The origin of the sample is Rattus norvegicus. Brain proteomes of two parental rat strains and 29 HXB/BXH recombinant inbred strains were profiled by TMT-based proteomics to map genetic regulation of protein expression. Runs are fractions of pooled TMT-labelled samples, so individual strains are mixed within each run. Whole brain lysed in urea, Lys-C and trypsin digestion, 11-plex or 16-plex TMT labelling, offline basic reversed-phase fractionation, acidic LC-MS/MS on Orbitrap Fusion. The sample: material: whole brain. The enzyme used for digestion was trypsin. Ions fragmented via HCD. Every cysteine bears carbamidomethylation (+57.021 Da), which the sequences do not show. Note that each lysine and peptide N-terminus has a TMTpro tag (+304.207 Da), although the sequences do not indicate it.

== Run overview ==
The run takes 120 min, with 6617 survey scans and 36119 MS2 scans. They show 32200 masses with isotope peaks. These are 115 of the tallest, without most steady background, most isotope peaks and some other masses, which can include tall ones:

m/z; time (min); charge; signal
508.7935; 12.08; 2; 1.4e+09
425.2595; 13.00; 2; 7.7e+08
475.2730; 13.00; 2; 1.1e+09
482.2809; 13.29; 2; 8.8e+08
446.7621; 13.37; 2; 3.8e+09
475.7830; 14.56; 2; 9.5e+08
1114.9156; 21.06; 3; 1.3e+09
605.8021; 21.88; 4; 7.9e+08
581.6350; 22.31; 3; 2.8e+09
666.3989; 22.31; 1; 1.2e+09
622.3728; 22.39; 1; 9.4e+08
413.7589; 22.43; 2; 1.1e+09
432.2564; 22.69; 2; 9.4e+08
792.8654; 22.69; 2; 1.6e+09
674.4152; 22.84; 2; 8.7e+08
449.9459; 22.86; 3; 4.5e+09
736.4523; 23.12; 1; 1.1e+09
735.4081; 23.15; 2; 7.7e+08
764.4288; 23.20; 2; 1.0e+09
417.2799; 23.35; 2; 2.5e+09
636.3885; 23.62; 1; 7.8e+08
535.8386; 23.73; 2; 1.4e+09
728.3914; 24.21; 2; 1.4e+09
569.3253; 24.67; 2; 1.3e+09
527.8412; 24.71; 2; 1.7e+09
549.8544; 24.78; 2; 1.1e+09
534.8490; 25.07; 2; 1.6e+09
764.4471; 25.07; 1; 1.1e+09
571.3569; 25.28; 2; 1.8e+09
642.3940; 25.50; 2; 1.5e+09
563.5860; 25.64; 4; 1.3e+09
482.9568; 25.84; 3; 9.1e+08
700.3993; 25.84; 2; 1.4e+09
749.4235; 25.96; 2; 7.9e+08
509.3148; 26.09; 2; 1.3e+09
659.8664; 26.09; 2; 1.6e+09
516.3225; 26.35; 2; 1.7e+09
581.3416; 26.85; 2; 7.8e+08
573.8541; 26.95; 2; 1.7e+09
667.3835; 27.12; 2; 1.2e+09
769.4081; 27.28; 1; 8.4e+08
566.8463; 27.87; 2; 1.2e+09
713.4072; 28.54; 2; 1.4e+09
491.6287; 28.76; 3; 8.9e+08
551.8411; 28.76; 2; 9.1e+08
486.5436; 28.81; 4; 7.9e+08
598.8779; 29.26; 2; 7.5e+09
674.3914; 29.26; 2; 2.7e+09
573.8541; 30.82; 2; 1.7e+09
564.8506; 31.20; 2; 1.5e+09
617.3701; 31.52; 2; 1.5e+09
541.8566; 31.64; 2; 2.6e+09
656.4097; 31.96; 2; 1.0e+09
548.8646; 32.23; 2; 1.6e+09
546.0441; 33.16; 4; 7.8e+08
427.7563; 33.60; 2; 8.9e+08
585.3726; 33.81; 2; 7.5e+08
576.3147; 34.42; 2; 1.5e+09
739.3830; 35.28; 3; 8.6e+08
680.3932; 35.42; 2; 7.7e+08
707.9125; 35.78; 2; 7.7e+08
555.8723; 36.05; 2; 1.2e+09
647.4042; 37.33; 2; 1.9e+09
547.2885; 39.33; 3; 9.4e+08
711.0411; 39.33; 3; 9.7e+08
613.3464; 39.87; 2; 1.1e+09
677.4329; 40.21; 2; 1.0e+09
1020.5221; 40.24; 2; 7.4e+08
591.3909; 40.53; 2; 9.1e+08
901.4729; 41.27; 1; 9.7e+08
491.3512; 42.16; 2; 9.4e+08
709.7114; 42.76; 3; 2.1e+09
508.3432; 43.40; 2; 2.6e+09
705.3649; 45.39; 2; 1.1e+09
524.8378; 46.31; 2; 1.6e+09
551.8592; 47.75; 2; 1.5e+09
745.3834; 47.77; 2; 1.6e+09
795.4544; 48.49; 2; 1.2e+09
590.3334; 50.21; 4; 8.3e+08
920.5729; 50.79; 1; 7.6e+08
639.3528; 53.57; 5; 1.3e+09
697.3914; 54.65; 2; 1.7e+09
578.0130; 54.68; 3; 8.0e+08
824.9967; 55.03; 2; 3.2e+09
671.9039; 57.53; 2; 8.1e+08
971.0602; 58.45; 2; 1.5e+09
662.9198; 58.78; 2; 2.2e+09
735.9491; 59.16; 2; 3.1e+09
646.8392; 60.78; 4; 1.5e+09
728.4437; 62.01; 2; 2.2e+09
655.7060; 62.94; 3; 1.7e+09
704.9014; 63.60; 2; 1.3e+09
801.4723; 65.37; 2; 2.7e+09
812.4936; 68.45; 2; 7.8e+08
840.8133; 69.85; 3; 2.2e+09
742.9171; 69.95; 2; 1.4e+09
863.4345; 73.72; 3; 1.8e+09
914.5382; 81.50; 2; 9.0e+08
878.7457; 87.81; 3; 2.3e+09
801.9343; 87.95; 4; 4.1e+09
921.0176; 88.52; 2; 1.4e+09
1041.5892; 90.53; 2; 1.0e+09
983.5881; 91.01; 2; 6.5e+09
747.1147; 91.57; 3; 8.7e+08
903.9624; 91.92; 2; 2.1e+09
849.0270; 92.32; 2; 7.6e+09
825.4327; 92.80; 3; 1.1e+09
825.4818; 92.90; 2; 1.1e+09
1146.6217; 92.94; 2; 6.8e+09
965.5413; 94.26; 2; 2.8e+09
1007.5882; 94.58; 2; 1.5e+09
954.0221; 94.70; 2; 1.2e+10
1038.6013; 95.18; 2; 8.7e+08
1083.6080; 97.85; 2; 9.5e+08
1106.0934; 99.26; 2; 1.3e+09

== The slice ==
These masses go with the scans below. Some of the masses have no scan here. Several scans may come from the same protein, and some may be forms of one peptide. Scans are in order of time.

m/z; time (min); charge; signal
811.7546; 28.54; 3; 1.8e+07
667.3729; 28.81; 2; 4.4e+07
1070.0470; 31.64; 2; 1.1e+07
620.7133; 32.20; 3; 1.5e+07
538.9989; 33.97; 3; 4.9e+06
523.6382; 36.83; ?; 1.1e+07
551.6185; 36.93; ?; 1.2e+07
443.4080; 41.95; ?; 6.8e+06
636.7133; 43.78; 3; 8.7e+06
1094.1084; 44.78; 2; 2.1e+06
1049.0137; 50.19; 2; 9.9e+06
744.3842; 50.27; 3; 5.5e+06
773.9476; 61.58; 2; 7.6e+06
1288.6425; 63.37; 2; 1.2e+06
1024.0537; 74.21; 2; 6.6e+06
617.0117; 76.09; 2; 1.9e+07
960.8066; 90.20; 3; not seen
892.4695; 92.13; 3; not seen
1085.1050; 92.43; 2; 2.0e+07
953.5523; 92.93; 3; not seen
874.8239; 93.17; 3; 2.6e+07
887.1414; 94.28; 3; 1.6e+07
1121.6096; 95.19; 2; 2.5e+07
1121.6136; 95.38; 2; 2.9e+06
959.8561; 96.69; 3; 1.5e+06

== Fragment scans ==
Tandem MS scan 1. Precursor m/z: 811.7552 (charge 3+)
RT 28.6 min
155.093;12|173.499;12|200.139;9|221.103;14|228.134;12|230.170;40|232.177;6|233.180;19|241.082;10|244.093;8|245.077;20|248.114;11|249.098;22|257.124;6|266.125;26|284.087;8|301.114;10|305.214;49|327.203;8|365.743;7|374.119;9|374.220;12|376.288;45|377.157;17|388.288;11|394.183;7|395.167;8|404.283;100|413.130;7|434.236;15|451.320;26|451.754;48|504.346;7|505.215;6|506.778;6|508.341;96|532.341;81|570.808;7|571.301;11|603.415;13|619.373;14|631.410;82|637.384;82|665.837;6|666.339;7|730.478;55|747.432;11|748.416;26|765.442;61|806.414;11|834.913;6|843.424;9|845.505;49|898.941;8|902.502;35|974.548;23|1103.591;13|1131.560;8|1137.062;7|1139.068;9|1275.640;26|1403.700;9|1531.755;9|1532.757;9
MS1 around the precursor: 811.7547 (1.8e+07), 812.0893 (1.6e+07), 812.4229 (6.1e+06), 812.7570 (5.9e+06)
Assignments: 451.320 [y1 +K], 508.341 [y2 +G], 637.384 [y3 +E], 765.442 [y4 +Q], 902.502 [y5 +H], 451.754 [y5 2+], 665.837 [y9 2+], 404.283 [b1 +V], 532.341 [b2 +Q], 631.410 [b3 +V], 730.478 [b4 +V], 845.505 [b5 +D], 974.548 [b6 +E], 1103.591 [b7 +E], 1275.640 [b9 +GD], 1403.700 [b10 +Q], 1531.755 [b11 +Q], 834.913 [b12 2+ +H], 898.941 [b13 2+ +Q], 619.373 [y3-H2O], 747.432 [y4-H2O], 748.416 [y4-NH3], 374.220 [y4-H2O 2+], 506.778 [y6-H2O 2+], 570.808 [y7-H2O 2+], 571.301 [y7-NH3 2+], 376.288 [a1], 504.346 [a2], 603.415 [a3], 200.139 [internal QV-CO], 228.134 [internal QV], 244.093 [internal DQ], 245.077 [internal DE], 257.124 [internal QQ], 266.125 [internal QH], 301.114 [internal GDQ], 327.203 [internal QVV], 374.119 [internal DEE], 377.157 [internal HQE-H2O], 394.183 [internal QQH], 395.167 [internal HQE], 305.214 [cleaved tag], 666.339 [y9 2+ iso1], 1532.757 [b11 iso1]
Shortlist: {"VQVVDEEGDQQHQEGK": "secure"}
From: Sp3 transcription factor (Sp3, A0A8I6A0B6)

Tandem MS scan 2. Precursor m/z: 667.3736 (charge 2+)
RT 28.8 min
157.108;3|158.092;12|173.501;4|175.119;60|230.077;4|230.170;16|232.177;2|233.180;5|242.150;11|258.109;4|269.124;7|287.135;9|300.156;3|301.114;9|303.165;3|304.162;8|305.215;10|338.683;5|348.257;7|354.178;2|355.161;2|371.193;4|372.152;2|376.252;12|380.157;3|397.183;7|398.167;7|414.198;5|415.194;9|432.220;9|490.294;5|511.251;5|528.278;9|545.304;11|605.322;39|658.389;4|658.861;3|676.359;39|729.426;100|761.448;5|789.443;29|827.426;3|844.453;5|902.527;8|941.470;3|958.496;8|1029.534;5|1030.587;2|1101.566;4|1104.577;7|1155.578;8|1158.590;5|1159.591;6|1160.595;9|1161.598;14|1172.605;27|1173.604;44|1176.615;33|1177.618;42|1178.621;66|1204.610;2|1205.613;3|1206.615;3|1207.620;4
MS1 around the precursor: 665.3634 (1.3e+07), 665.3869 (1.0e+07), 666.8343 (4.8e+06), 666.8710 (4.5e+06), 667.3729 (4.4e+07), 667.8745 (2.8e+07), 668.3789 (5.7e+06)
Assignments: 175.119 [y1 +R], 304.162 [y2 +E], 432.220 [y3 +Q], 545.304 [y4 +L], 658.389 [y5 +I], 676.359 [b3 +QEN], 789.443 [b4 +I], 902.527 [b5 +L], 1030.587 [b6 +Q], 157.108 [y1-H2O], 158.092 [y1-NH3], 287.135 [y2-NH3], 415.194 [y3-NH3], 528.278 [y4-NH3], 761.448 [a4], 658.861 [parent-NH3 2+], 371.193 [internal LQE], 305.215 [cleaved tag]
Shortlist: {"QENILQER": "favoured"}
From: Cilia- and flagella-associated protein 44 (Cfap44, D3ZXR2), if the peptide is right

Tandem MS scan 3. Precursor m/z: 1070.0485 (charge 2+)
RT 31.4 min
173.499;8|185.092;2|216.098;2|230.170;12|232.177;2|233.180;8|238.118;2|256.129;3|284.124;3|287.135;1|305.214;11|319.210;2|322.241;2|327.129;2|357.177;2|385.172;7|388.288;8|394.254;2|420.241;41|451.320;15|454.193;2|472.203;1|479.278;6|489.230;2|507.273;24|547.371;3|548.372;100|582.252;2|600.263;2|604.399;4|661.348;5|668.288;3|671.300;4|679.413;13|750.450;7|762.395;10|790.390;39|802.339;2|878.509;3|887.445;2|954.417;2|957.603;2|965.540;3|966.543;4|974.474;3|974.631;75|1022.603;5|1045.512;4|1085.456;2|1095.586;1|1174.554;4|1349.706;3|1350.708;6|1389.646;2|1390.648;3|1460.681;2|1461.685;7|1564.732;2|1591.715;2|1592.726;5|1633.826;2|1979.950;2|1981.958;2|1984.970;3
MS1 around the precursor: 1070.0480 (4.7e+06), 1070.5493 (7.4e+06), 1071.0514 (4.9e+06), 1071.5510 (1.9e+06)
Assignments: 451.320 [y1 +K], 548.372 [y2 +P], 679.413 [y3 +M], 750.450 [y4 +A], 878.509 [y5 +Q], 965.540 [y6 +S], 1349.706 [y10], 420.241 [b1 +D], 507.273 [b2 +S], 661.348 [b4 +PG], 790.390 [b5 +E], 887.445 [b6 +P], 974.474 [b7 +S], 1045.512 [b8 +A], 1174.554 [b9 +E], 1389.646 [b11 +SQ], 1460.681 [b12 +A], 1591.715 [b13 +M], 479.278 [a2], 762.395 [a5], 185.092 [internal SP], 216.098 [internal SQ], 238.118 [internal PSA-H2O], 256.129 [internal PSA], 284.124 [internal PGE], 287.135 [internal SQA], 385.172 [internal EPSA], 472.203 [internal PSAES], 600.263 [internal PSAESQ], 305.214 [cleaved tag], 966.543 [y6 iso1], 1390.648 [b11 iso1]
Shortlist: {"DSPGEPSAESQAMPK": "secure"}
From: Neurabin-1 (Ppp1r9a, O35867)

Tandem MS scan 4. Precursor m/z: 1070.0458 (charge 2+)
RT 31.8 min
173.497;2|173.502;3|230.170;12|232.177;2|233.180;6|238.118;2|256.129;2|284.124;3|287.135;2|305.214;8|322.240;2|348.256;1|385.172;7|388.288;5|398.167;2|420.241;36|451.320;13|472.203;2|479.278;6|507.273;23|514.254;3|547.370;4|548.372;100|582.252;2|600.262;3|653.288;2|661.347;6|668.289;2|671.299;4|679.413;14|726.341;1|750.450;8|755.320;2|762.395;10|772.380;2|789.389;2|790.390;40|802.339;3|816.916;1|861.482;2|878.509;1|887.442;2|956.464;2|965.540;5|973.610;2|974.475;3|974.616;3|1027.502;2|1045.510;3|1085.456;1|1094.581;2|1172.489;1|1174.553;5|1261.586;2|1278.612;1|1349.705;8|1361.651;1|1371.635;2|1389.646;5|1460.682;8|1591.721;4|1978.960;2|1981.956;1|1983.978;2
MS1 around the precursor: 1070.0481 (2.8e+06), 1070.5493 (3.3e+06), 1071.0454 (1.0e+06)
Same precursor as scan 3 and at about the same time. The peaks in common include scan 3's b13, y1, y2, y3, y4, y5, y6 and y10.
Assignments: 451.320 [y1 +K], 548.372 [y2 +P], 679.413 [y3 +M], 750.450 [y4 +A], 878.509 [y5 +Q], 965.540 [y6 +S], 1094.581 [y7 +E], 1349.705 [y10 +PSA], 816.916 [y13 2+ +PGE], 420.241 [b1 +D], 507.273 [b2 +S], 661.347 [b4 +PG], 790.390 [b5 +E], 887.442 [b6 +P], 974.475 [b7 +S], 1045.510 [b8 +A], 1174.553 [b9 +E], 1261.586 [b10 +S], 1389.646 [b11 +Q], 1460.682 [b12 +A], 1591.721 [b13 +M], 861.482 [y5-NH3], 772.380 [b5-H2O], 956.464 [b7-H2O], 1027.502 [b8-H2O], 1371.635 [b11-H2O], 479.278 [a2], 762.395 [a5], 1361.651 [a11], 238.118 [internal PSA-H2O], 256.129 [internal PSA], 284.124 [internal PGE], 287.135 [internal SQA], 385.172 [internal EPSA], 472.203 [internal PSAES], 600.262 [internal PSAESQ], 305.214 [cleaved tag]
Shortlist: {"DSPGEPSAESQAMPK": "secure"}
From: Neurabin-1 (Ppp1r9a, O35867)

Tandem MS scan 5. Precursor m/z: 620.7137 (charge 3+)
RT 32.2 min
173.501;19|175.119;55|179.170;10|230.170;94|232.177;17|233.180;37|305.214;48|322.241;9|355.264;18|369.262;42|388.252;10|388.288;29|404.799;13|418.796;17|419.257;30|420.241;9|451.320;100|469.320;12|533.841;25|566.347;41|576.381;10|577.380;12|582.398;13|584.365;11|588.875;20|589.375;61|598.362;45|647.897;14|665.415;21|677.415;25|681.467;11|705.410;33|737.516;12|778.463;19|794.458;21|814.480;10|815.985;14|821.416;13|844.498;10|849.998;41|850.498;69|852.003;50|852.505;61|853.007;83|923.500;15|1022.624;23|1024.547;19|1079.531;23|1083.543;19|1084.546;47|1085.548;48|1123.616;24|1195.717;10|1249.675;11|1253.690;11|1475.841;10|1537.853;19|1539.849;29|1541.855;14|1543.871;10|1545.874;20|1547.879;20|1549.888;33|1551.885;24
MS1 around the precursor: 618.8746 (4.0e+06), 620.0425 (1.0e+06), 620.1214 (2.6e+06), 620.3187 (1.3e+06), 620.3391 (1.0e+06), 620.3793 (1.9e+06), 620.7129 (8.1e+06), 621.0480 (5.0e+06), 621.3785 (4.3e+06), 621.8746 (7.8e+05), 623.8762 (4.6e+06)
Assignments: 451.320 [y1 +K], 566.347 [y2 +D], 665.415 [y3 +V], 794.458 [y4 +E], 923.500 [y5 +E], 1024.547 [y6 +T], 1123.616 [y7 +V], 737.516 [b1 +K], 369.262 [b1 2+], 418.796 [b2 2+ +V], 469.320 [b3 2+ +T], 533.841 [b4 2+ +E], 1195.717 [b5 +E], 598.362 [b5 2+], 647.897 [b6 2+ +V], 705.410 [b7 2+ +D], 305.214 [cleaved tag]
Shortlist: {"KVTEEVDK": "secure"}
From: Dystonin (Dst, A0A8I5ZQD4)

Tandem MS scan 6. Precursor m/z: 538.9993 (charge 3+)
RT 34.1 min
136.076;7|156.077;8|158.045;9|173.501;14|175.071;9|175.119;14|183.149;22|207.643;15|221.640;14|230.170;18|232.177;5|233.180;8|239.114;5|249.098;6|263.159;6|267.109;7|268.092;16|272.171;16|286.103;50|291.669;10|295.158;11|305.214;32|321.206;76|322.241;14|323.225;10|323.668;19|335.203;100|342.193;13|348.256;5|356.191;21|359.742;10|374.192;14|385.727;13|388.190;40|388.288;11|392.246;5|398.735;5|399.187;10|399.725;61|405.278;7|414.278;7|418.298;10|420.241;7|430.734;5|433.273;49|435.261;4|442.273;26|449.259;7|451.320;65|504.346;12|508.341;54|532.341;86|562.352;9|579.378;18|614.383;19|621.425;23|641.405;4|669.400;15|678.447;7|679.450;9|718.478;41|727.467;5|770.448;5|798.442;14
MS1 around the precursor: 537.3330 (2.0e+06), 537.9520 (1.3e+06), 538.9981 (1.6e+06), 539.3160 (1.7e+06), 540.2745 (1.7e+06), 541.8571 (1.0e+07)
Assignments: 451.320 [y1 +K], 508.341 [y2 +G], 621.425 [y3 +L], 718.478 [y4 +P], 359.742 [y4 2+], 433.273 [b1 +Q], 532.341 [b2 +V], 669.400 [b3 +H], 335.203 [b3 2+], 798.442 [b4 +E], 399.725 [b4 2+], 449.259 [b5 2+ +V], 405.278 [a1], 504.346 [a2], 641.405 [a3], 770.448 [a4], 239.114 [internal HE-CO], 249.098 [internal HE-H2O], 267.109 [internal HE], 305.214 [cleaved tag]
Shortlist: {"QVHEVPLGK": "secure"}
From: EMAP like 6 (Eml6, A0ABK0LRF1)

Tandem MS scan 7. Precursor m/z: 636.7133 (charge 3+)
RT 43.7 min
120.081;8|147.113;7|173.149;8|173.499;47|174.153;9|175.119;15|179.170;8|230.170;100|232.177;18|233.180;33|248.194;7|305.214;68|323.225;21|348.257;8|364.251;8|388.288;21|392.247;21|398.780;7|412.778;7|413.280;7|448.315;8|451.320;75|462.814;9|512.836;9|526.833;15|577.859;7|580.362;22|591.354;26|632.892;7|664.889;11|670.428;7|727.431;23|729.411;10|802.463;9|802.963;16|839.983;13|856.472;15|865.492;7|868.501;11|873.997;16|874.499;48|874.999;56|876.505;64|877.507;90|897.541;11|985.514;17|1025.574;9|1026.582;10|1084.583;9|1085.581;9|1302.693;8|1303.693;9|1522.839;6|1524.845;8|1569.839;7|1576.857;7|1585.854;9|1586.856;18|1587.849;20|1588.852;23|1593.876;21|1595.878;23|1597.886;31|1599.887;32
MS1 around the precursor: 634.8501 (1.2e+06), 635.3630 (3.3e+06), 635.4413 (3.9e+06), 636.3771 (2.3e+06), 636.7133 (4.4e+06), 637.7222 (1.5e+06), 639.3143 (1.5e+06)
Assignments: 451.320 [y1 +K], 580.362 [y2 +E], 727.431 [y3 +F], 856.472 [y4 +E], 985.514 [y5 +E], 1084.583 [y6 +V], 392.247 [b1 +S], 412.778 [b2 2+ +K], 526.833 [b4 2+ +VE], 591.354 [b5 2+ +E], 664.889 [b6 2+ +F], 729.411 [b7 2+ +E], 364.251 [a1], 120.081 [immonium F], 305.214 [cleaved tag], 1085.581 [y6 iso1]
Shortlist: {"SKVEEFEK": "secure"}
From: Dystonin (Dst, A0A8I5ZQD4)

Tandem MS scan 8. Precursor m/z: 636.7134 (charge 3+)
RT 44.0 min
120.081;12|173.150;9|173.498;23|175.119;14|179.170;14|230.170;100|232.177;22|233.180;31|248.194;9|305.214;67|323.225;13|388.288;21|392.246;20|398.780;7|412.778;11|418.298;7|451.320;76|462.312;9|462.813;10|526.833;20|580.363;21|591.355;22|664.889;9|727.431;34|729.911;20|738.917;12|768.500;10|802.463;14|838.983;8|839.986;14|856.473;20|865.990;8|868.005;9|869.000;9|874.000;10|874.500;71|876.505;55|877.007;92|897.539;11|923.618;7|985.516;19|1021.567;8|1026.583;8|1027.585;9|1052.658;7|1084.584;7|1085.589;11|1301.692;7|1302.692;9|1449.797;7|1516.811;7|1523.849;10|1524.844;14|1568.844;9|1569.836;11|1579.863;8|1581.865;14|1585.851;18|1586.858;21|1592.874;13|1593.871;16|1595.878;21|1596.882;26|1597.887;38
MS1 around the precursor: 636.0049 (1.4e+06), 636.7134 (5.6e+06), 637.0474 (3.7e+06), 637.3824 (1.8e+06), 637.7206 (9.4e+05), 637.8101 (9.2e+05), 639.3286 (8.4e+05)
The same precursor as scan 7 and at about the same time. Recurring here: that scan's b5 2+, b6 2+, y1, y2, y3, y4, y5 and y6.
Assignments: 451.320 [y1 +K], 580.363 [y2 +E], 727.431 [y3 +F], 856.473 [y4 +E], 985.516 [y5 +E], 1084.584 [y6 +V], 392.246 [b1 +S], 412.778 [b2 2+ +K], 923.618 [b3 +V], 462.312 [b3 2+], 1052.658 [b4 +E], 526.833 [b4 2+], 591.355 [b5 2+ +E], 664.889 [b6 2+ +F], 120.081 [immonium F], 305.214 [cleaved tag], 462.813 [b3 2+ iso1]
Shortlist: {"SKVEEFEK": "secure"}
From: Dystonin (Dst, A0A8I5ZQD4)

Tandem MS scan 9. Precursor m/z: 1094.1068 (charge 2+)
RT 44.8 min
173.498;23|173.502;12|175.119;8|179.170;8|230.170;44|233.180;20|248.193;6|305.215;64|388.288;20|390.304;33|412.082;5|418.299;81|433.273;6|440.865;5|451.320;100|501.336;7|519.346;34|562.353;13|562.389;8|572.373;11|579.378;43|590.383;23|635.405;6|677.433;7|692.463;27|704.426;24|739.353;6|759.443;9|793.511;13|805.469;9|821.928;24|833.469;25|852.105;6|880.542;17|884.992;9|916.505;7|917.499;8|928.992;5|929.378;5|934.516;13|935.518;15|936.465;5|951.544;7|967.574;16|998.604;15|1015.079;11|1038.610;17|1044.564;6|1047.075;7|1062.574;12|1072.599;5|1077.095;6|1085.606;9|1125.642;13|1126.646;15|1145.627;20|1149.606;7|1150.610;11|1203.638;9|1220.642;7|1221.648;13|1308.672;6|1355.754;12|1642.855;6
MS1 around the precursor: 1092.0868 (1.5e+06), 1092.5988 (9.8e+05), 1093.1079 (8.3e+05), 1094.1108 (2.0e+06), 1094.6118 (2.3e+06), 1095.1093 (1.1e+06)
Assignments: 451.320 [y1 +K], 579.378 [y2 +Q], 692.463 [y3 +L], 793.511 [y4 +T], 880.542 [y5 +S], 967.574 [y6 +S], 1038.610 [y7 +A], 1125.642 [y8 +S], 418.299 [b1 +L], 519.346 [b2 +T], 590.383 [b3 +A], 704.426 [b4 +N], 833.469 [b5 +E], 934.516 [b6 +T], 1062.574 [b7 +Q], 1149.606 [b8 +S], 1220.642 [b9 +A], 562.353 [y2-NH3], 501.336 [b2-H2O], 572.373 [b3-H2O], 916.505 [b6-H2O], 1044.564 [b7-H2O], 390.304 [a1], 562.389 [a3], 805.469 [a5], 1085.606 [parent-NH3 2+], 305.215 [cleaved tag], 935.518 [b6 iso1], 1126.646 [y8 iso1]
Shortlist: {"LTANETQSASSTLQK": "secure"}
From: non-specific serine/threonine protein kinase (Map4k4, A0A0G2K7W4)

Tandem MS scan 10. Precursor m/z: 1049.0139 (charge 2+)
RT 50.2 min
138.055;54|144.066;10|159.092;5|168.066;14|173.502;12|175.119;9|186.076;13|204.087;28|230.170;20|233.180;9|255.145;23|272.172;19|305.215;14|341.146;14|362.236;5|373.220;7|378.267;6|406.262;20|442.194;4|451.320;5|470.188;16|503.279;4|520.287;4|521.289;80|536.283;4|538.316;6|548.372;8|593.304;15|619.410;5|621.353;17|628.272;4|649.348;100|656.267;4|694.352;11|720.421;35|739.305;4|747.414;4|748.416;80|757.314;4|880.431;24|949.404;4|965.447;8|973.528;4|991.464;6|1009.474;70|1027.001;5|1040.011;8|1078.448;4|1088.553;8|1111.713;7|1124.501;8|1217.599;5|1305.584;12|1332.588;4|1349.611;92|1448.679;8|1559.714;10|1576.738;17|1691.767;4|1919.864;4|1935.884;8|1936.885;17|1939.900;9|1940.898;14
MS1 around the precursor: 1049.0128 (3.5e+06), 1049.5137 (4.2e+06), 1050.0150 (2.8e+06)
Assignments: 175.119 [y1 +R], 272.172 [y2 +P], 373.220 [y3 +T], 536.283 [y4 +Y], 593.304 [y5 +G], 694.352 [y6 +T], 880.431 [y7 +W], 1009.474 [y8 +E], 1124.501 [y9 +D], 1349.611 [y11 +PQ], 1448.679 [y12 +V], 1576.738 [y13 +Q], 1691.767 [y14 +D], 406.262 [b1 +T], 521.289 [b2 +D], 649.348 [b3 +Q], 748.416 [b4 +V], 973.528 [b6 +PQ], 1088.553 [b7 +D], 1217.599 [b8 +E], 255.145 [y2-NH3], 991.464 [y8-H2O], 1332.588 [y11-NH3], 1559.714 [y13-NH3], 503.279 [b2-H2O], 378.267 [a1], 621.353 [a3], 720.421 [a4], 1040.011 [parent-H2O 2+], 341.146 [internal PQD], 470.188 [internal PQDE], 656.267 [internal PQDEW], 757.314 [internal PQDEWT], 159.092 [immonium W], 305.215 [cleaved tag]
Shortlist: {"TDQVPQDEWTGYTPR": "secure"}
From: a variant or close relative of Disks large-associated protein 1 (Dlgap1, P97836)

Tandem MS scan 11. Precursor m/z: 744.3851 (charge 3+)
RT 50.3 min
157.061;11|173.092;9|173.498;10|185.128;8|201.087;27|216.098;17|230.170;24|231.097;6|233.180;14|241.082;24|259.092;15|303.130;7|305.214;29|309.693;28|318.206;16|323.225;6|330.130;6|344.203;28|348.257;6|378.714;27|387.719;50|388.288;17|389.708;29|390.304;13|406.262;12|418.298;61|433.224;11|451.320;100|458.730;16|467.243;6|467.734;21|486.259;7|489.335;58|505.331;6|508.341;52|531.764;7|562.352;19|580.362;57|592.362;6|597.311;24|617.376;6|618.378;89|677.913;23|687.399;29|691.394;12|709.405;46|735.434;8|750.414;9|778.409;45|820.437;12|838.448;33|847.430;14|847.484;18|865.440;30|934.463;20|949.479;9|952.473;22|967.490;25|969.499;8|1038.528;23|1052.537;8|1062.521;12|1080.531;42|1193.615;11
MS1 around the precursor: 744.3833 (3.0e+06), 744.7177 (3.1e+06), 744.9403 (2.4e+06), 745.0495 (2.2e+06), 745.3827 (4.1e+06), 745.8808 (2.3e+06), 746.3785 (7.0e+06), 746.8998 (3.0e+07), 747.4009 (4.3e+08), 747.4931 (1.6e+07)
Assignments: 451.320 [y1 +K], 580.362 [y2 +E], 709.405 [y3 +E], 838.448 [y4 +E], 967.490 [y5 +E], 1038.528 [y6 +A], 418.298 [b1 +I], 489.335 [b2 +A], 618.378 [b3 +E], 778.409 [b4 +C], 865.440 [b5 +S], 952.473 [b6 +S], 1080.531 [b7 +Q], 1193.615 [b8 +L], 562.352 [y2-H2O], 691.394 [y3-H2O], 820.437 [y4-H2O], 949.479 [y5-H2O], 847.430 [b5-H2O], 934.463 [b6-H2O], 1062.521 [b7-H2O], 390.304 [a1], 750.414 [a4], 1052.537 [a7], 173.092 [internal AE-CO], 185.128 [internal LA], 201.087 [internal AE], 216.098 [internal SQ], 231.097 [internal EE-CO], 241.082 [internal EE-H2O], 259.092 [internal EE], 303.130 [internal SSQ], 330.130 [internal AEE], 305.214 [cleaved tag]
Shortlist: {"IAECSSQLAEEEEK": "secure"}
From: Myosin-10 (Myh10, Q9JLT0)

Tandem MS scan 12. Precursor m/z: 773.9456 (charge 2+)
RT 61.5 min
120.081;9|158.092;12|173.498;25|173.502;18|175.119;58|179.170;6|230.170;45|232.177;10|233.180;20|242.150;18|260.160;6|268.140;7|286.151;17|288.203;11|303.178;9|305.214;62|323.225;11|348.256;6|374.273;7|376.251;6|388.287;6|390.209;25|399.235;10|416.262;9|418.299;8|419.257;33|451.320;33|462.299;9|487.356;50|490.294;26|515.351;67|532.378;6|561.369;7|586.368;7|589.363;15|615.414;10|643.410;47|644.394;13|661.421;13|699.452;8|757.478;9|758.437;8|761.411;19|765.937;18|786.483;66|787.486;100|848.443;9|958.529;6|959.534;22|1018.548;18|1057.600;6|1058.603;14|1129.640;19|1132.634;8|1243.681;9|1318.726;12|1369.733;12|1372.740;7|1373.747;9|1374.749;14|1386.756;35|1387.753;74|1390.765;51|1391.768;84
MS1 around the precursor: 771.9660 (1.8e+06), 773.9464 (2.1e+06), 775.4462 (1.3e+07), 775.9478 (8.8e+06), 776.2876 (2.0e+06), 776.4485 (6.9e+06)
Assignments: 175.119 [y1 +R], 303.178 [y2 +Q], 416.262 [y3 +L], 586.368 [y5 +GI], 699.452 [y6 +L], 786.483 [y7 +S], 958.529 [y9 +GD], 1057.600 [y10 +V], 419.257 [b1 +N], 490.294 [b2 +A], 589.363 [b3 +V], 761.411 [b5 +GD], 848.443 [b6 +S], 1018.548 [b8 +LG], 158.092 [y1-NH3], 286.151 [y2-NH3], 399.235 [y3-NH3], 462.299 [a2], 561.369 [a3], 305.214 [cleaved tag]
Shortlist: {"NAVGDSLGILQR": "secure"}
From: Vesicular glutamate transporter 3 (Slc17a8, Q7TSF2)

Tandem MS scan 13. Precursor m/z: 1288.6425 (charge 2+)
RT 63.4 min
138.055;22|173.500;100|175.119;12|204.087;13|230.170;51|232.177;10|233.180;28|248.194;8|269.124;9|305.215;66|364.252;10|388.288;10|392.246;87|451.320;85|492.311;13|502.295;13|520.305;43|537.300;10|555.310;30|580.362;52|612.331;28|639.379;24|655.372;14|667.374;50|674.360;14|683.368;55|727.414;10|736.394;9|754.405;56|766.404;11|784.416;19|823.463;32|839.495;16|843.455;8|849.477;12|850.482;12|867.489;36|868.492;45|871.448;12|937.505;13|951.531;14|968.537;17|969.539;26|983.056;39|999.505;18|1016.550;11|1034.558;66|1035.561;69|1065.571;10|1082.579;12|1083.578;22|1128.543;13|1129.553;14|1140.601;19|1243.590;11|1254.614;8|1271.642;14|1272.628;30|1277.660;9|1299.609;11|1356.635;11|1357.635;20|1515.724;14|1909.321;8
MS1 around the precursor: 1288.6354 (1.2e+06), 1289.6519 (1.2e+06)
Assignments: 451.320 [y1 +K], 580.362 [y2 +E], 823.463 [y4 +GW], 937.505 [y5 +N], 1034.558 [y6 +P], 1277.660 [y8 +GW], 392.246 [b1 +S], 555.310 [b2 +Y], 612.331 [b3 +G], 683.368 [b4 +A], 784.416 [b5 +T], 871.448 [b6 +S], 999.505 [b7 +Q], 1128.543 [b8 +E], 1299.609 [b10 +NG], 1356.635 [b11 +G], 1016.550 [y6-H2O], 537.300 [b2-H2O], 766.404 [b5-H2O], 364.252 [a1], 655.372 [a4], 843.455 [a6], 269.124 [internal PNG], 305.215 [cleaved tag], 1035.561 [y6 iso1], 1129.553 [b8 iso1]
Shortlist: {"SYGATSQENGGWPNGWEK": "secure"}
From: Vesicular glutamate transporter 2 (Slc17a6, Q9JI12)

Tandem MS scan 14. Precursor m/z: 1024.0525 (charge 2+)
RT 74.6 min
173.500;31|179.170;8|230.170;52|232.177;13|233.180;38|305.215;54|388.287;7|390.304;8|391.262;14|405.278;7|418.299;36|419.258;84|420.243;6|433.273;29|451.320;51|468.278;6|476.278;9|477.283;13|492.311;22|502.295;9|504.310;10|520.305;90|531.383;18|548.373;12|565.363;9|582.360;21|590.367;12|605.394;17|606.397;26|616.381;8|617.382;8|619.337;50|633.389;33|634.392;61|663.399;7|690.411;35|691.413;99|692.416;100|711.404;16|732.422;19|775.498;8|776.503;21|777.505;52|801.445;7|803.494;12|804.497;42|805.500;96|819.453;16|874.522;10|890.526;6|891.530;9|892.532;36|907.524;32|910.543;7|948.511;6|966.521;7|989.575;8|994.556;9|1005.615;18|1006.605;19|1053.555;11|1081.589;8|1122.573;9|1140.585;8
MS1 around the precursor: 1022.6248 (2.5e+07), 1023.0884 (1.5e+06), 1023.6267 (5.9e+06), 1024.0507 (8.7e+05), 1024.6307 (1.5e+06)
Assignments: 451.320 [y1 +K], 582.360 [y2 +M], 711.404 [y3 +E], 907.524 [y5 +PV], 994.556 [y6 +S], 1081.589 [y7 +S], 433.273 [b1 +Q], 504.310 [b2 +A], 619.337 [b3 +D], 732.422 [b4 +L], 819.453 [b5 +S], 966.521 [b6 +F], 1053.555 [b7 +S], 1140.585 [b8 +S], 801.445 [b5-H2O], 948.511 [b6-H2O], 1122.573 [b8-H2O], 405.278 [a1], 305.215 [cleaved tag]
Shortlist: {"QADLSFSSPVEMK": "secure"}
From: Heterogeneous nuclear ribonucleoprotein C (Hnrnpc, G3V9R8)

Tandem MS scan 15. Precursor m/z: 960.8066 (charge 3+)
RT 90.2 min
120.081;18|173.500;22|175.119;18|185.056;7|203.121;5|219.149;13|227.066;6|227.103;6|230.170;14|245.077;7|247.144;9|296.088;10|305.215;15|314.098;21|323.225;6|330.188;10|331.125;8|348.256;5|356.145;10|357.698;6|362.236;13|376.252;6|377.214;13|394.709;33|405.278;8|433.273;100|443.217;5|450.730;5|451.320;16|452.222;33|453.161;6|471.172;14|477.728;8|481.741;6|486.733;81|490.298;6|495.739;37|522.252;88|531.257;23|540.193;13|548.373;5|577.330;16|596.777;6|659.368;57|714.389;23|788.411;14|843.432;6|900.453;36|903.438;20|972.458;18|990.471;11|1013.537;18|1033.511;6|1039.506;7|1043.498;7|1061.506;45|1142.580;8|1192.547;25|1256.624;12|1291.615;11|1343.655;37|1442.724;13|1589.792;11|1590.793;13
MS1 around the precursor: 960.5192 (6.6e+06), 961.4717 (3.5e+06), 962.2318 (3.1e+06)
Assignments: 175.119 [y1 +R], 377.214 [y3 +TT], 490.298 [y4 +I], 577.330 [y5 +S], 714.389 [y6 +H], 357.698 [y6 2+], 843.432 [y7 +E], 900.453 [y8 +G], 450.730 [y8 2+], 1013.537 [y9 +I], 1142.580 [y10 +E], 1256.624 [y11 +N], 1343.655 [y12 +S], 1442.724 [y13 +V], 1589.792 [y14 +F], 362.236 [b1 +G], 433.273 [b2 +A], 659.368 [b4 +PE], 788.411 [b5 +E], 903.438 [b6 +D], 990.471 [b7 +S], 1061.506 [b8 +A], 1192.547 [b9 +M], 1291.615 [b10 +V], 972.458 [b7-H2O], 1043.498 [b8-H2O], 405.278 [a2], 1033.511 [a8], 219.149 [internal VF-CO], 227.066 [internal ED-H2O], 227.103 [internal PE], 245.077 [internal ED], 247.144 [internal VF], 331.125 [internal SNE], 356.145 [internal PEE], 471.172 [internal PEED], 120.081 [immonium F], 305.215 [cleaved tag], 1590.793 [y14 iso1]
Shortlist: {"GAPEEDSAMVFVSNEIGEHSITTR": "secure"}
From: Reelin (Reln, P58751)

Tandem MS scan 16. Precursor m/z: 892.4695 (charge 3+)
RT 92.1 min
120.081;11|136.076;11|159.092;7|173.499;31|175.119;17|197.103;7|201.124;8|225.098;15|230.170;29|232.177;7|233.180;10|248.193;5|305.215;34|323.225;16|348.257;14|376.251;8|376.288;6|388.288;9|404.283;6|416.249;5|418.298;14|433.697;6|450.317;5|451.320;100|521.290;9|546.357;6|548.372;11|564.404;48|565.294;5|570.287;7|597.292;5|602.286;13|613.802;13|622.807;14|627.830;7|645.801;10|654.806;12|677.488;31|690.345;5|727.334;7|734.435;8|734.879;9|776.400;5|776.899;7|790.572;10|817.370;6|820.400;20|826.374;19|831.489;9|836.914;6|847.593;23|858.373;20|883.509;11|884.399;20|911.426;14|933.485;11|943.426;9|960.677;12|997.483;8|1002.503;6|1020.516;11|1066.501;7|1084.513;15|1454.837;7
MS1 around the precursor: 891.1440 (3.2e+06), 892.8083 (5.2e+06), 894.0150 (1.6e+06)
Assignments: 451.320 [y1 +K], 564.404 [y2 +L], 677.488 [y3 +L], 790.572 [y4 +L], 847.593 [y5 +G], 960.677 [y6 +L], 1454.837 [y10], 521.290 [b2 +TD], 884.399 [b5 +M[Oxidation]TD], 997.483 [b6 +I], 1084.513 [b7 +S], 654.806 [b9 2+ +HS], 858.373 [b12 2+ +YED], 943.426 [b14 2+ +LG], 820.400 [b5-CH4SO], 933.485 [b6-CH4SO], 1020.516 [b7-CH4SO], 1066.501 [b7-H2O], 602.286 [b8-H2O 2+], 645.801 [b9-H2O 2+], 727.334 [b10-H2O 2+], 197.103 [internal SH-CO], 201.124 [internal IS], 225.098 [internal SH], 136.076 [immonium Y], 305.215 [cleaved tag]
Shortlist: {"TDM[Oxidation]TDISHSYEDLGLLLK": "probable"}
From: Dystonin (Dst, A0A8I5ZQD4)

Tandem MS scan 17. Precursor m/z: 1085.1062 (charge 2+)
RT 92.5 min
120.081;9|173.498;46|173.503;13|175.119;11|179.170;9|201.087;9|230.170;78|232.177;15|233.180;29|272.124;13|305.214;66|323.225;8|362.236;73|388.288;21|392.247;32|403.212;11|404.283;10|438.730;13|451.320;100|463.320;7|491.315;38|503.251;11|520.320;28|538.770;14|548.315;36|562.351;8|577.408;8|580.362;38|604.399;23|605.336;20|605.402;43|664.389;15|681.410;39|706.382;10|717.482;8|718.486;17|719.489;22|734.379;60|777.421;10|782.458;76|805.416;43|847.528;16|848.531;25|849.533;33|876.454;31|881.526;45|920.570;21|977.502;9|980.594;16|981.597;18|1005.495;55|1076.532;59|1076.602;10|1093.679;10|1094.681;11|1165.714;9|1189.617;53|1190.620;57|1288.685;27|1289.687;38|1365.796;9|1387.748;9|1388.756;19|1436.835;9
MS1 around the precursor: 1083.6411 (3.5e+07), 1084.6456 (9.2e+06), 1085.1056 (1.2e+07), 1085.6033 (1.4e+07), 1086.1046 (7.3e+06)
Assignments: 451.320 [y1 +K], 580.362 [y2 +E], 681.410 [y3 +T], 782.458 [y4 +T], 881.526 [y5 +V], 980.594 [y6 +V], 1093.679 [y7 +L], 362.236 [b1 +G], 548.315 [b2 +W], 605.336 [b3 +G], 734.379 [b4 +E], 805.416 [b5 +A], 876.454 [b6 +A], 1005.495 [b7 +E], 1076.532 [b8 +A], 1189.617 [b9 +L], 1288.685 [b10 +V], 1387.748 [b11 +V], 562.351 [y2-H2O], 664.389 [y3-NH3], 520.320 [a2], 706.382 [a4], 777.421 [a5], 977.502 [a7], 1076.602 [parent-NH3 2+], 201.087 [internal EA], 272.124 [internal EAA], 305.214 [cleaved tag], 981.597 [y6 iso1], 1094.681 [y7 iso1], 1190.620 [b9 iso1], 1289.687 [b10 iso1]
Shortlist: {"GWGEAAEALVVTTEK": "secure"}
From: Sidekick cell adhesion molecule 2 (Sdk2, A0A0G2K999)

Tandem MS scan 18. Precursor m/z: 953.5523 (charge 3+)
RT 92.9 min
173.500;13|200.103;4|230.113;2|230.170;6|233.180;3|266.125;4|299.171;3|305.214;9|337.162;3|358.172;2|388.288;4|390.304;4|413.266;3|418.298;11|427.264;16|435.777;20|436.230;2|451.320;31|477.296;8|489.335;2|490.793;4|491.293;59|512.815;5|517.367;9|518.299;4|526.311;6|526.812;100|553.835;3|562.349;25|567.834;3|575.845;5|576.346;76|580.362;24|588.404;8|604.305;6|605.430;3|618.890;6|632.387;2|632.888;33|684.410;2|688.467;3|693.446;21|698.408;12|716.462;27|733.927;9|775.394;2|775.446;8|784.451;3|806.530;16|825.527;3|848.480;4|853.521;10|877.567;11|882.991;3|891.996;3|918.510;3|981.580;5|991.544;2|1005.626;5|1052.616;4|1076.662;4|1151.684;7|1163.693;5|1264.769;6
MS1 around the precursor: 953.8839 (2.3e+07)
Assignments: 451.320 [y1 +K], 580.362 [y2 +E], 693.446 [y3 +L], 806.530 [y4 +L], 877.567 [y5 +A], 1005.626 [y6 +Q], 1076.662 [y7 +A], 1163.693 [y8 +S], 418.298 [b1 +I], 517.367 [b2 +V], 588.404 [b3 +A], 716.462 [b4 +Q], 853.521 [b5 +H], 427.264 [b5 2+], 981.580 [b6 +Q], 491.293 [b6 2+], 1052.616 [b7 +A], 526.812 [b7 2+], 1151.684 [b8 +V], 576.346 [b8 2+], 1264.769 [b9 +I], 632.888 [b9 2+], 698.408 [b10 2+ +M], 733.927 [b11 2+ +A], 784.451 [b12 2+ +T], 848.480 [b13 2+ +Q], 891.996 [b14 2+ +S], 991.544 [b16 2+ +AQ], 562.349 [y2-H2O], 518.299 [b7-NH3 2+], 567.834 [b8-NH3 2+], 775.446 [b12-H2O 2+], 882.991 [b14-H2O 2+], 918.510 [b15-H2O 2+], 390.304 [a1], 688.467 [a4], 825.527 [a5], 200.103 [internal AQ], 230.113 [internal TQ], 266.125 [internal QH], 299.171 [internal VAQ], 337.162 [internal AQH], 358.172 [internal SAQA], 436.230 [internal VAQH], 305.214 [cleaved tag]
Shortlist: {"IVAQHQAVIMATQSAQALLEK": "secure"}
From: Dystonin (Dst, A0A8I5ZQD4)

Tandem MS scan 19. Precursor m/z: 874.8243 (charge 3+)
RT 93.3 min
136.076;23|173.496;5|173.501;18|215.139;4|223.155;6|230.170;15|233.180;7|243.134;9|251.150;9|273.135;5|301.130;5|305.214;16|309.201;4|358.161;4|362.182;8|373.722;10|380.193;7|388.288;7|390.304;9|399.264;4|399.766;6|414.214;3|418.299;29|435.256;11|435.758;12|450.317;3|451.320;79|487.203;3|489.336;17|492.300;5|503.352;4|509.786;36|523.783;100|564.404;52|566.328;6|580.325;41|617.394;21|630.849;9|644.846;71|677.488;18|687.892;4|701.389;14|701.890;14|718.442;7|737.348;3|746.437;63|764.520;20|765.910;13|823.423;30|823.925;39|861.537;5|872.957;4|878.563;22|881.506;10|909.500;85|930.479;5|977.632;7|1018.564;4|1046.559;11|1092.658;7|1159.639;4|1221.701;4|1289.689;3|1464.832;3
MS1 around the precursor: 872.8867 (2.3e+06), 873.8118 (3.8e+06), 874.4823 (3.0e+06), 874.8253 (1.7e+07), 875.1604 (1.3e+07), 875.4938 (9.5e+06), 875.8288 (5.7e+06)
Assignments: 451.320 [y1 +K], 564.404 [y2 +L], 677.488 [y3 +L], 764.520 [y4 +S], 878.563 [y5 +N], 977.632 [y6 +V], 1092.658 [y7 +D], 1221.701 [y8 +E], 418.299 [b1 +I], 489.336 [b2 +A], 617.394 [b3 +Q], 746.437 [b4 +E], 909.500 [b5 +Y], 1046.559 [b6 +H], 523.783 [b6 2+], 1159.639 [b7 +L], 580.325 [b7 2+], 644.846 [b8 2+ +E], 701.389 [b9 2+ +L], 765.910 [b10 2+ +E], 823.423 [b11 2+ +D], 872.957 [b12 2+ +V], 861.537 [y5-NH3], 390.304 [a1], 718.442 [a4], 881.506 [a5], 1018.564 [a6], 215.139 [internal LE-CO], 223.155 [internal HL-CO], 243.134 [internal LE], 251.150 [internal HL], 273.135 [internal YH-CO], 301.130 [internal YH], 358.161 [internal LED], 362.182 [internal HLE-H2O], 380.193 [internal HLE], 414.214 [internal YHL], 487.203 [internal ELED], 136.076 [immonium Y], 305.214 [cleaved tag], 701.890 [b9 2+ iso1], 823.925 [b11 2+ iso1]
Shortlist: {"IAQEYHLELEDVNSLLK": "secure"}
From: NADH dehydrogenase [ubiquinone] 1 alpha subcomplex assembly factor 4 (Ndufaf4, Q9NQR8)

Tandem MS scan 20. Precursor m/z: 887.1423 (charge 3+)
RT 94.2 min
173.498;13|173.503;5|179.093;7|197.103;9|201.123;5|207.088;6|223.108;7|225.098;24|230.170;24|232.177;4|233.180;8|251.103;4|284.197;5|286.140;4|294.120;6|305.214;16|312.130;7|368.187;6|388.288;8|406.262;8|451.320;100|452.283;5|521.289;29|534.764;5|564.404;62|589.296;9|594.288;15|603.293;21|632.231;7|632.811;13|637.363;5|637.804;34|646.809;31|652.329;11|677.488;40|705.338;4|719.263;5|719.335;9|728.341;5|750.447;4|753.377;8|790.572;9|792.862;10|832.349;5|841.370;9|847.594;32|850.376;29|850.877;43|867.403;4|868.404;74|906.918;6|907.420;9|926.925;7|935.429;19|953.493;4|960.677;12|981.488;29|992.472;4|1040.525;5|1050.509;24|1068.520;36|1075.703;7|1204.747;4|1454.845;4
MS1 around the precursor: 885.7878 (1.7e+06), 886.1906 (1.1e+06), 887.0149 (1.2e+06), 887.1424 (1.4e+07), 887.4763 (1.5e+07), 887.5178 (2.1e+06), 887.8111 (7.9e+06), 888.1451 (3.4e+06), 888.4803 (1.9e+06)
Relative to scan 16, this peptide measures about 15.98 Da lighter. The peaks in common include scan 16's b2, y1, y2, y3, y4, y5, y6 and y10. Moved by the same mass, divided by the ion's charge: scan 16's b5 to 868.404, b6 to 981.488, b7 to 1068.520, b9 2+ to 646.809, b12 2+ to 850.376.
Assignments: 451.320 [y1 +K], 564.404 [y2 +L], 677.488 [y3 +L], 790.572 [y4 +L], 847.594 [y5 +G], 960.677 [y6 +L], 1075.703 [y7 +D], 1204.747 [y8 +E], 1454.845 [y10 +SY], 406.262 [b1 +T], 521.289 [b2 +D], 652.329 [b3 +M], 753.377 [b4 +T], 868.404 [b5 +D], 981.488 [b6 +I], 1068.520 [b7 +S], 603.293 [b8 2+ +H], 646.809 [b9 2+ +S], 728.341 [b10 2+ +Y], 792.862 [b11 2+ +E], 850.376 [b12 2+ +D], 906.918 [b13 2+ +L], 935.429 [b14 2+ +G], 1050.509 [b7-H2O], 594.288 [b8-H2O 2+], 637.804 [b9-H2O 2+], 719.335 [b10-H2O 2+], 841.370 [b12-H2O 2+], 953.493 [a6], 1040.525 [a7], 197.103 [internal SH-CO], 201.123 [internal IS], 207.088 [internal SH-H2O], 223.108 [internal SY-CO], 225.098 [internal SH], 251.103 [internal SY], 284.197 [internal LGL], 286.140 [internal DLG], 294.120 [internal SHS-H2O], 312.130 [internal SHS], 305.214 [cleaved tag], 850.877 [b12 2+ iso1], 907.420 [b13 2+ iso1]
Shortlist: {"TDMTDISHSYEDLGLLLK": "secure"}
From: Dystonin (Dst, A0A8I5ZQD4)

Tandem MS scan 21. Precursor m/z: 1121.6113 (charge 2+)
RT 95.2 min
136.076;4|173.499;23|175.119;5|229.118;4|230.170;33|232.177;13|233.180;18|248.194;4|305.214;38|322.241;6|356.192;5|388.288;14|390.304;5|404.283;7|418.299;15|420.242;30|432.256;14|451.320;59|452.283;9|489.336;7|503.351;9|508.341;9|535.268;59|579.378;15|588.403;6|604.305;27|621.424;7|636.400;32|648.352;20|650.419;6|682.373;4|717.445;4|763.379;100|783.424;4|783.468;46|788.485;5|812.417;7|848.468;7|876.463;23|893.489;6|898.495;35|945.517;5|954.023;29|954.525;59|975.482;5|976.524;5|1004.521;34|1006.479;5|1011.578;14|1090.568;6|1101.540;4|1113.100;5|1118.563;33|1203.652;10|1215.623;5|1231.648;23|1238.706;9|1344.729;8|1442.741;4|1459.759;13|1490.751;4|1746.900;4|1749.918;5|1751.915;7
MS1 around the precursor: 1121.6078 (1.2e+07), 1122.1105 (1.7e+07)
Assignments: 451.320 [y1 +K], 579.378 [y2 +Q], 636.400 [y3 +G], 783.468 [y4 +F], 898.495 [y5 +D], 1011.578 [y6 +I], 1238.706 [y8 +NL], 420.242 [b1 +D], 535.268 [b2 +D], 648.352 [b3 +L], 763.379 [b4 +D], 876.463 [b5 +L], 1004.521 [b6 +Q], 1118.563 [b7 +N], 1231.648 [b8 +L], 1344.729 [b9 +I], 1459.759 [b10 +D], 1101.540 [b7-NH3], 1442.741 [b10-NH3], 848.468 [a5], 976.524 [a6], 1090.568 [a7], 1203.652 [a8], 1113.100 [parent-NH3 2+], 229.118 [internal DL], 356.192 [internal LQN], 305.214 [cleaved tag]
Shortlist: {"DDLDLQNLIDFGQK": "secure"}
From: Tetraspanin (Tspan33, A6IEE5)

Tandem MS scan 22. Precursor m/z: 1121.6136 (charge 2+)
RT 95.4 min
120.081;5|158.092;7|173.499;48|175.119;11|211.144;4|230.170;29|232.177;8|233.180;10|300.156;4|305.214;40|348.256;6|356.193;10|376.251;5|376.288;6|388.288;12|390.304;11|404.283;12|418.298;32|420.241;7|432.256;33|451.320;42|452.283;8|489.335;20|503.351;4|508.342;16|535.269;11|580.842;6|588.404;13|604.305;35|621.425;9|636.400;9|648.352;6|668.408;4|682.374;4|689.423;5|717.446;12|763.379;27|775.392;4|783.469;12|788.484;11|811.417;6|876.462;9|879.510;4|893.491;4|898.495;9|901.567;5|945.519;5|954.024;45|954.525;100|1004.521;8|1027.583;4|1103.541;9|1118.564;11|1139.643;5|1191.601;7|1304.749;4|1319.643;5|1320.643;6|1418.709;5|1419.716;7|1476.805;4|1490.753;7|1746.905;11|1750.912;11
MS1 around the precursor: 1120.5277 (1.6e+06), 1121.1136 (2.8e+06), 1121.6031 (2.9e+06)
The same precursor as scan 21 and at about the same time. Recurring here: that scan's b4, b5, b6, b7, y1, y3, y4 and y5.
Assignments: 451.320 [y1 +K], 636.400 [y3 +GQ], 783.469 [y4 +F], 898.495 [y5 +D], 420.241 [b1 +D], 535.269 [b2 +D], 648.352 [b3 +L], 763.379 [b4 +D], 876.462 [b5 +L], 1004.521 [b6 +Q], 1118.564 [b7 +N], 120.081 [immonium F], 305.214 [cleaved tag]
Shortlist: {"DDLDLQNLIDFGQK": "secure"}
From: Tetraspanin (Tspan33, A6IEE5)
Likely interfering peptide: FTEEYQLFEELGK/2 at m/z 1121.10, with 508.342 [y2], 621.425 [y3], 682.374 [b3], 811.417 [b4], 879.510 [y5]

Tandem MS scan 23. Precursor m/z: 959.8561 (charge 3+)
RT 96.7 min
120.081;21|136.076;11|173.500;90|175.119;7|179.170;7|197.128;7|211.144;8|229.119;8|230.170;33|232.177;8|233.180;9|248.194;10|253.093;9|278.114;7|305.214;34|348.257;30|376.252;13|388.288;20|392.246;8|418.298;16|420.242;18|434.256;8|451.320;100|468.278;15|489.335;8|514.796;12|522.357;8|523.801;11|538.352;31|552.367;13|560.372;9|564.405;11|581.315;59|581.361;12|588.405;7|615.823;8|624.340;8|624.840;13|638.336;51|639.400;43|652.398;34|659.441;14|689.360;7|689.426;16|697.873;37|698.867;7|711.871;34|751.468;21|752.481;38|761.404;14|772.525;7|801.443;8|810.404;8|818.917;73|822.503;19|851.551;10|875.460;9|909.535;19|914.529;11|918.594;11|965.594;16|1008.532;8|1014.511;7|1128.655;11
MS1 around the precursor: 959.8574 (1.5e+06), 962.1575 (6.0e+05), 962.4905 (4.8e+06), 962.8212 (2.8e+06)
Assignments: 451.320 [y1 +K], 538.352 [y2 +S], 639.400 [y3 +T], 752.481 [y4 +L], 851.551 [y5 +V], 965.594 [y6 +N], 1128.655 [y7 +Y], 468.278 [b1 +Y], 581.361 [b2 +L], 652.398 [b3 +A], 751.468 [b4 +V], 822.503 [b5 +A], 909.535 [b6 +S], 523.801 [b7 2+ +H], 581.315 [b8 2+ +D], 638.336 [b9 2+ +N], 711.871 [b10 2+ +F], 761.404 [b11 2+ +V], 818.917 [b12 2+ +D], 875.460 [b13 2+ +I], 514.796 [b7-H2O 2+], 810.404 [b12-NH3 2+], 229.119 [internal DI], 253.093 [internal HD], 278.114 [internal YN], 120.081 [immonium F], 136.076 [immonium Y], 305.214 [cleaved tag]
Shortlist: {"YLAVASHDNFVDIYNVLTSK": "secure"}
From: EMAP like 6 (Eml6, A0ABK0LRF1)

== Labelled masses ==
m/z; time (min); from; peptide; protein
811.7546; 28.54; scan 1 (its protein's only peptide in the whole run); VQVVDEEGDQQHQEGK; Sp3 (rests on one peptide)
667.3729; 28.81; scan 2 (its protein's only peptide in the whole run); QENILQER (uncertain); Cfap44, if the peptide is right (rests on one peptide)
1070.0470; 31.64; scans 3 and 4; DSPGEPSAESQAMPK; Ppp1r9a
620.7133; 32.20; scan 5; KVTEEVDK; Dst
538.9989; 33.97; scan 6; QVHEVPLGK; Eml6
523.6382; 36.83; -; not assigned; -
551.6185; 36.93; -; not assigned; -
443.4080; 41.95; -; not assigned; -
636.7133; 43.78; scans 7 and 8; SKVEEFEK; Dst
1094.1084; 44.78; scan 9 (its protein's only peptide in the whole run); LTANETQSASSTLQK; Map4k4 (rests on one peptide)
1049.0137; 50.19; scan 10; TDQVPQDEWTGYTPR; a variant or close relative of Dlgap1
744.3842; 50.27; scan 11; IAECSSQLAEEEEK; Myh10
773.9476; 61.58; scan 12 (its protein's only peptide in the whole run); NAVGDSLGILQR; Slc17a8 (rests on one peptide)
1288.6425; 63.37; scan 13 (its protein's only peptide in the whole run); SYGATSQENGGWPNGWEK; Slc17a6 (rests on one peptide)
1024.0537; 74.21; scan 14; QADLSFSSPVEMK; Hnrnpc
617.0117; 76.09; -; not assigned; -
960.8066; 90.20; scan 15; GAPEEDSAMVFVSNEIGEHSITTR; Reln
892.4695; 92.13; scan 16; TDM[Oxidation]TDISHSYEDLGLLLK; Dst
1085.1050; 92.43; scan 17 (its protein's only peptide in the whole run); GWGEAAEALVVTTEK; Sdk2 (rests on one peptide)
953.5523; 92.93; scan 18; IVAQHQAVIMATQSAQALLEK; Dst
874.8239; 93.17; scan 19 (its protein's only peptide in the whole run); IAQEYHLELEDVNSLLK; Ndufaf4 (rests on one peptide)
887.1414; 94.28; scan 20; TDMTDISHSYEDLGLLLK; Dst
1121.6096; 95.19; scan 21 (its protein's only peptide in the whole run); DDLDLQNLIDFGQK; Tspan33 (rests on one peptide)
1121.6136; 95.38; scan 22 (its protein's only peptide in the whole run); DDLDLQNLIDFGQK; Tspan33 (rests on one peptide)
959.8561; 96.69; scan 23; YLAVASHDNFVDIYNVLTSK; Eml6

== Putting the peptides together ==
- Scans 5, 7, 8, 16, 18 and 20: 4 peptides of Dystonin (Dst, A0A8I5ZQD4). These scans cover residues 3948-3968, 4359-4366, 4578-4595 and 6430-6437 of its 7701 residues.
- Scans 6 and 23: 2 peptides of EMAP like 6 (Eml6, A0ABK0LRF1). These scans cover residues 1097-1116 and 1848-1856 of its 1966 residues.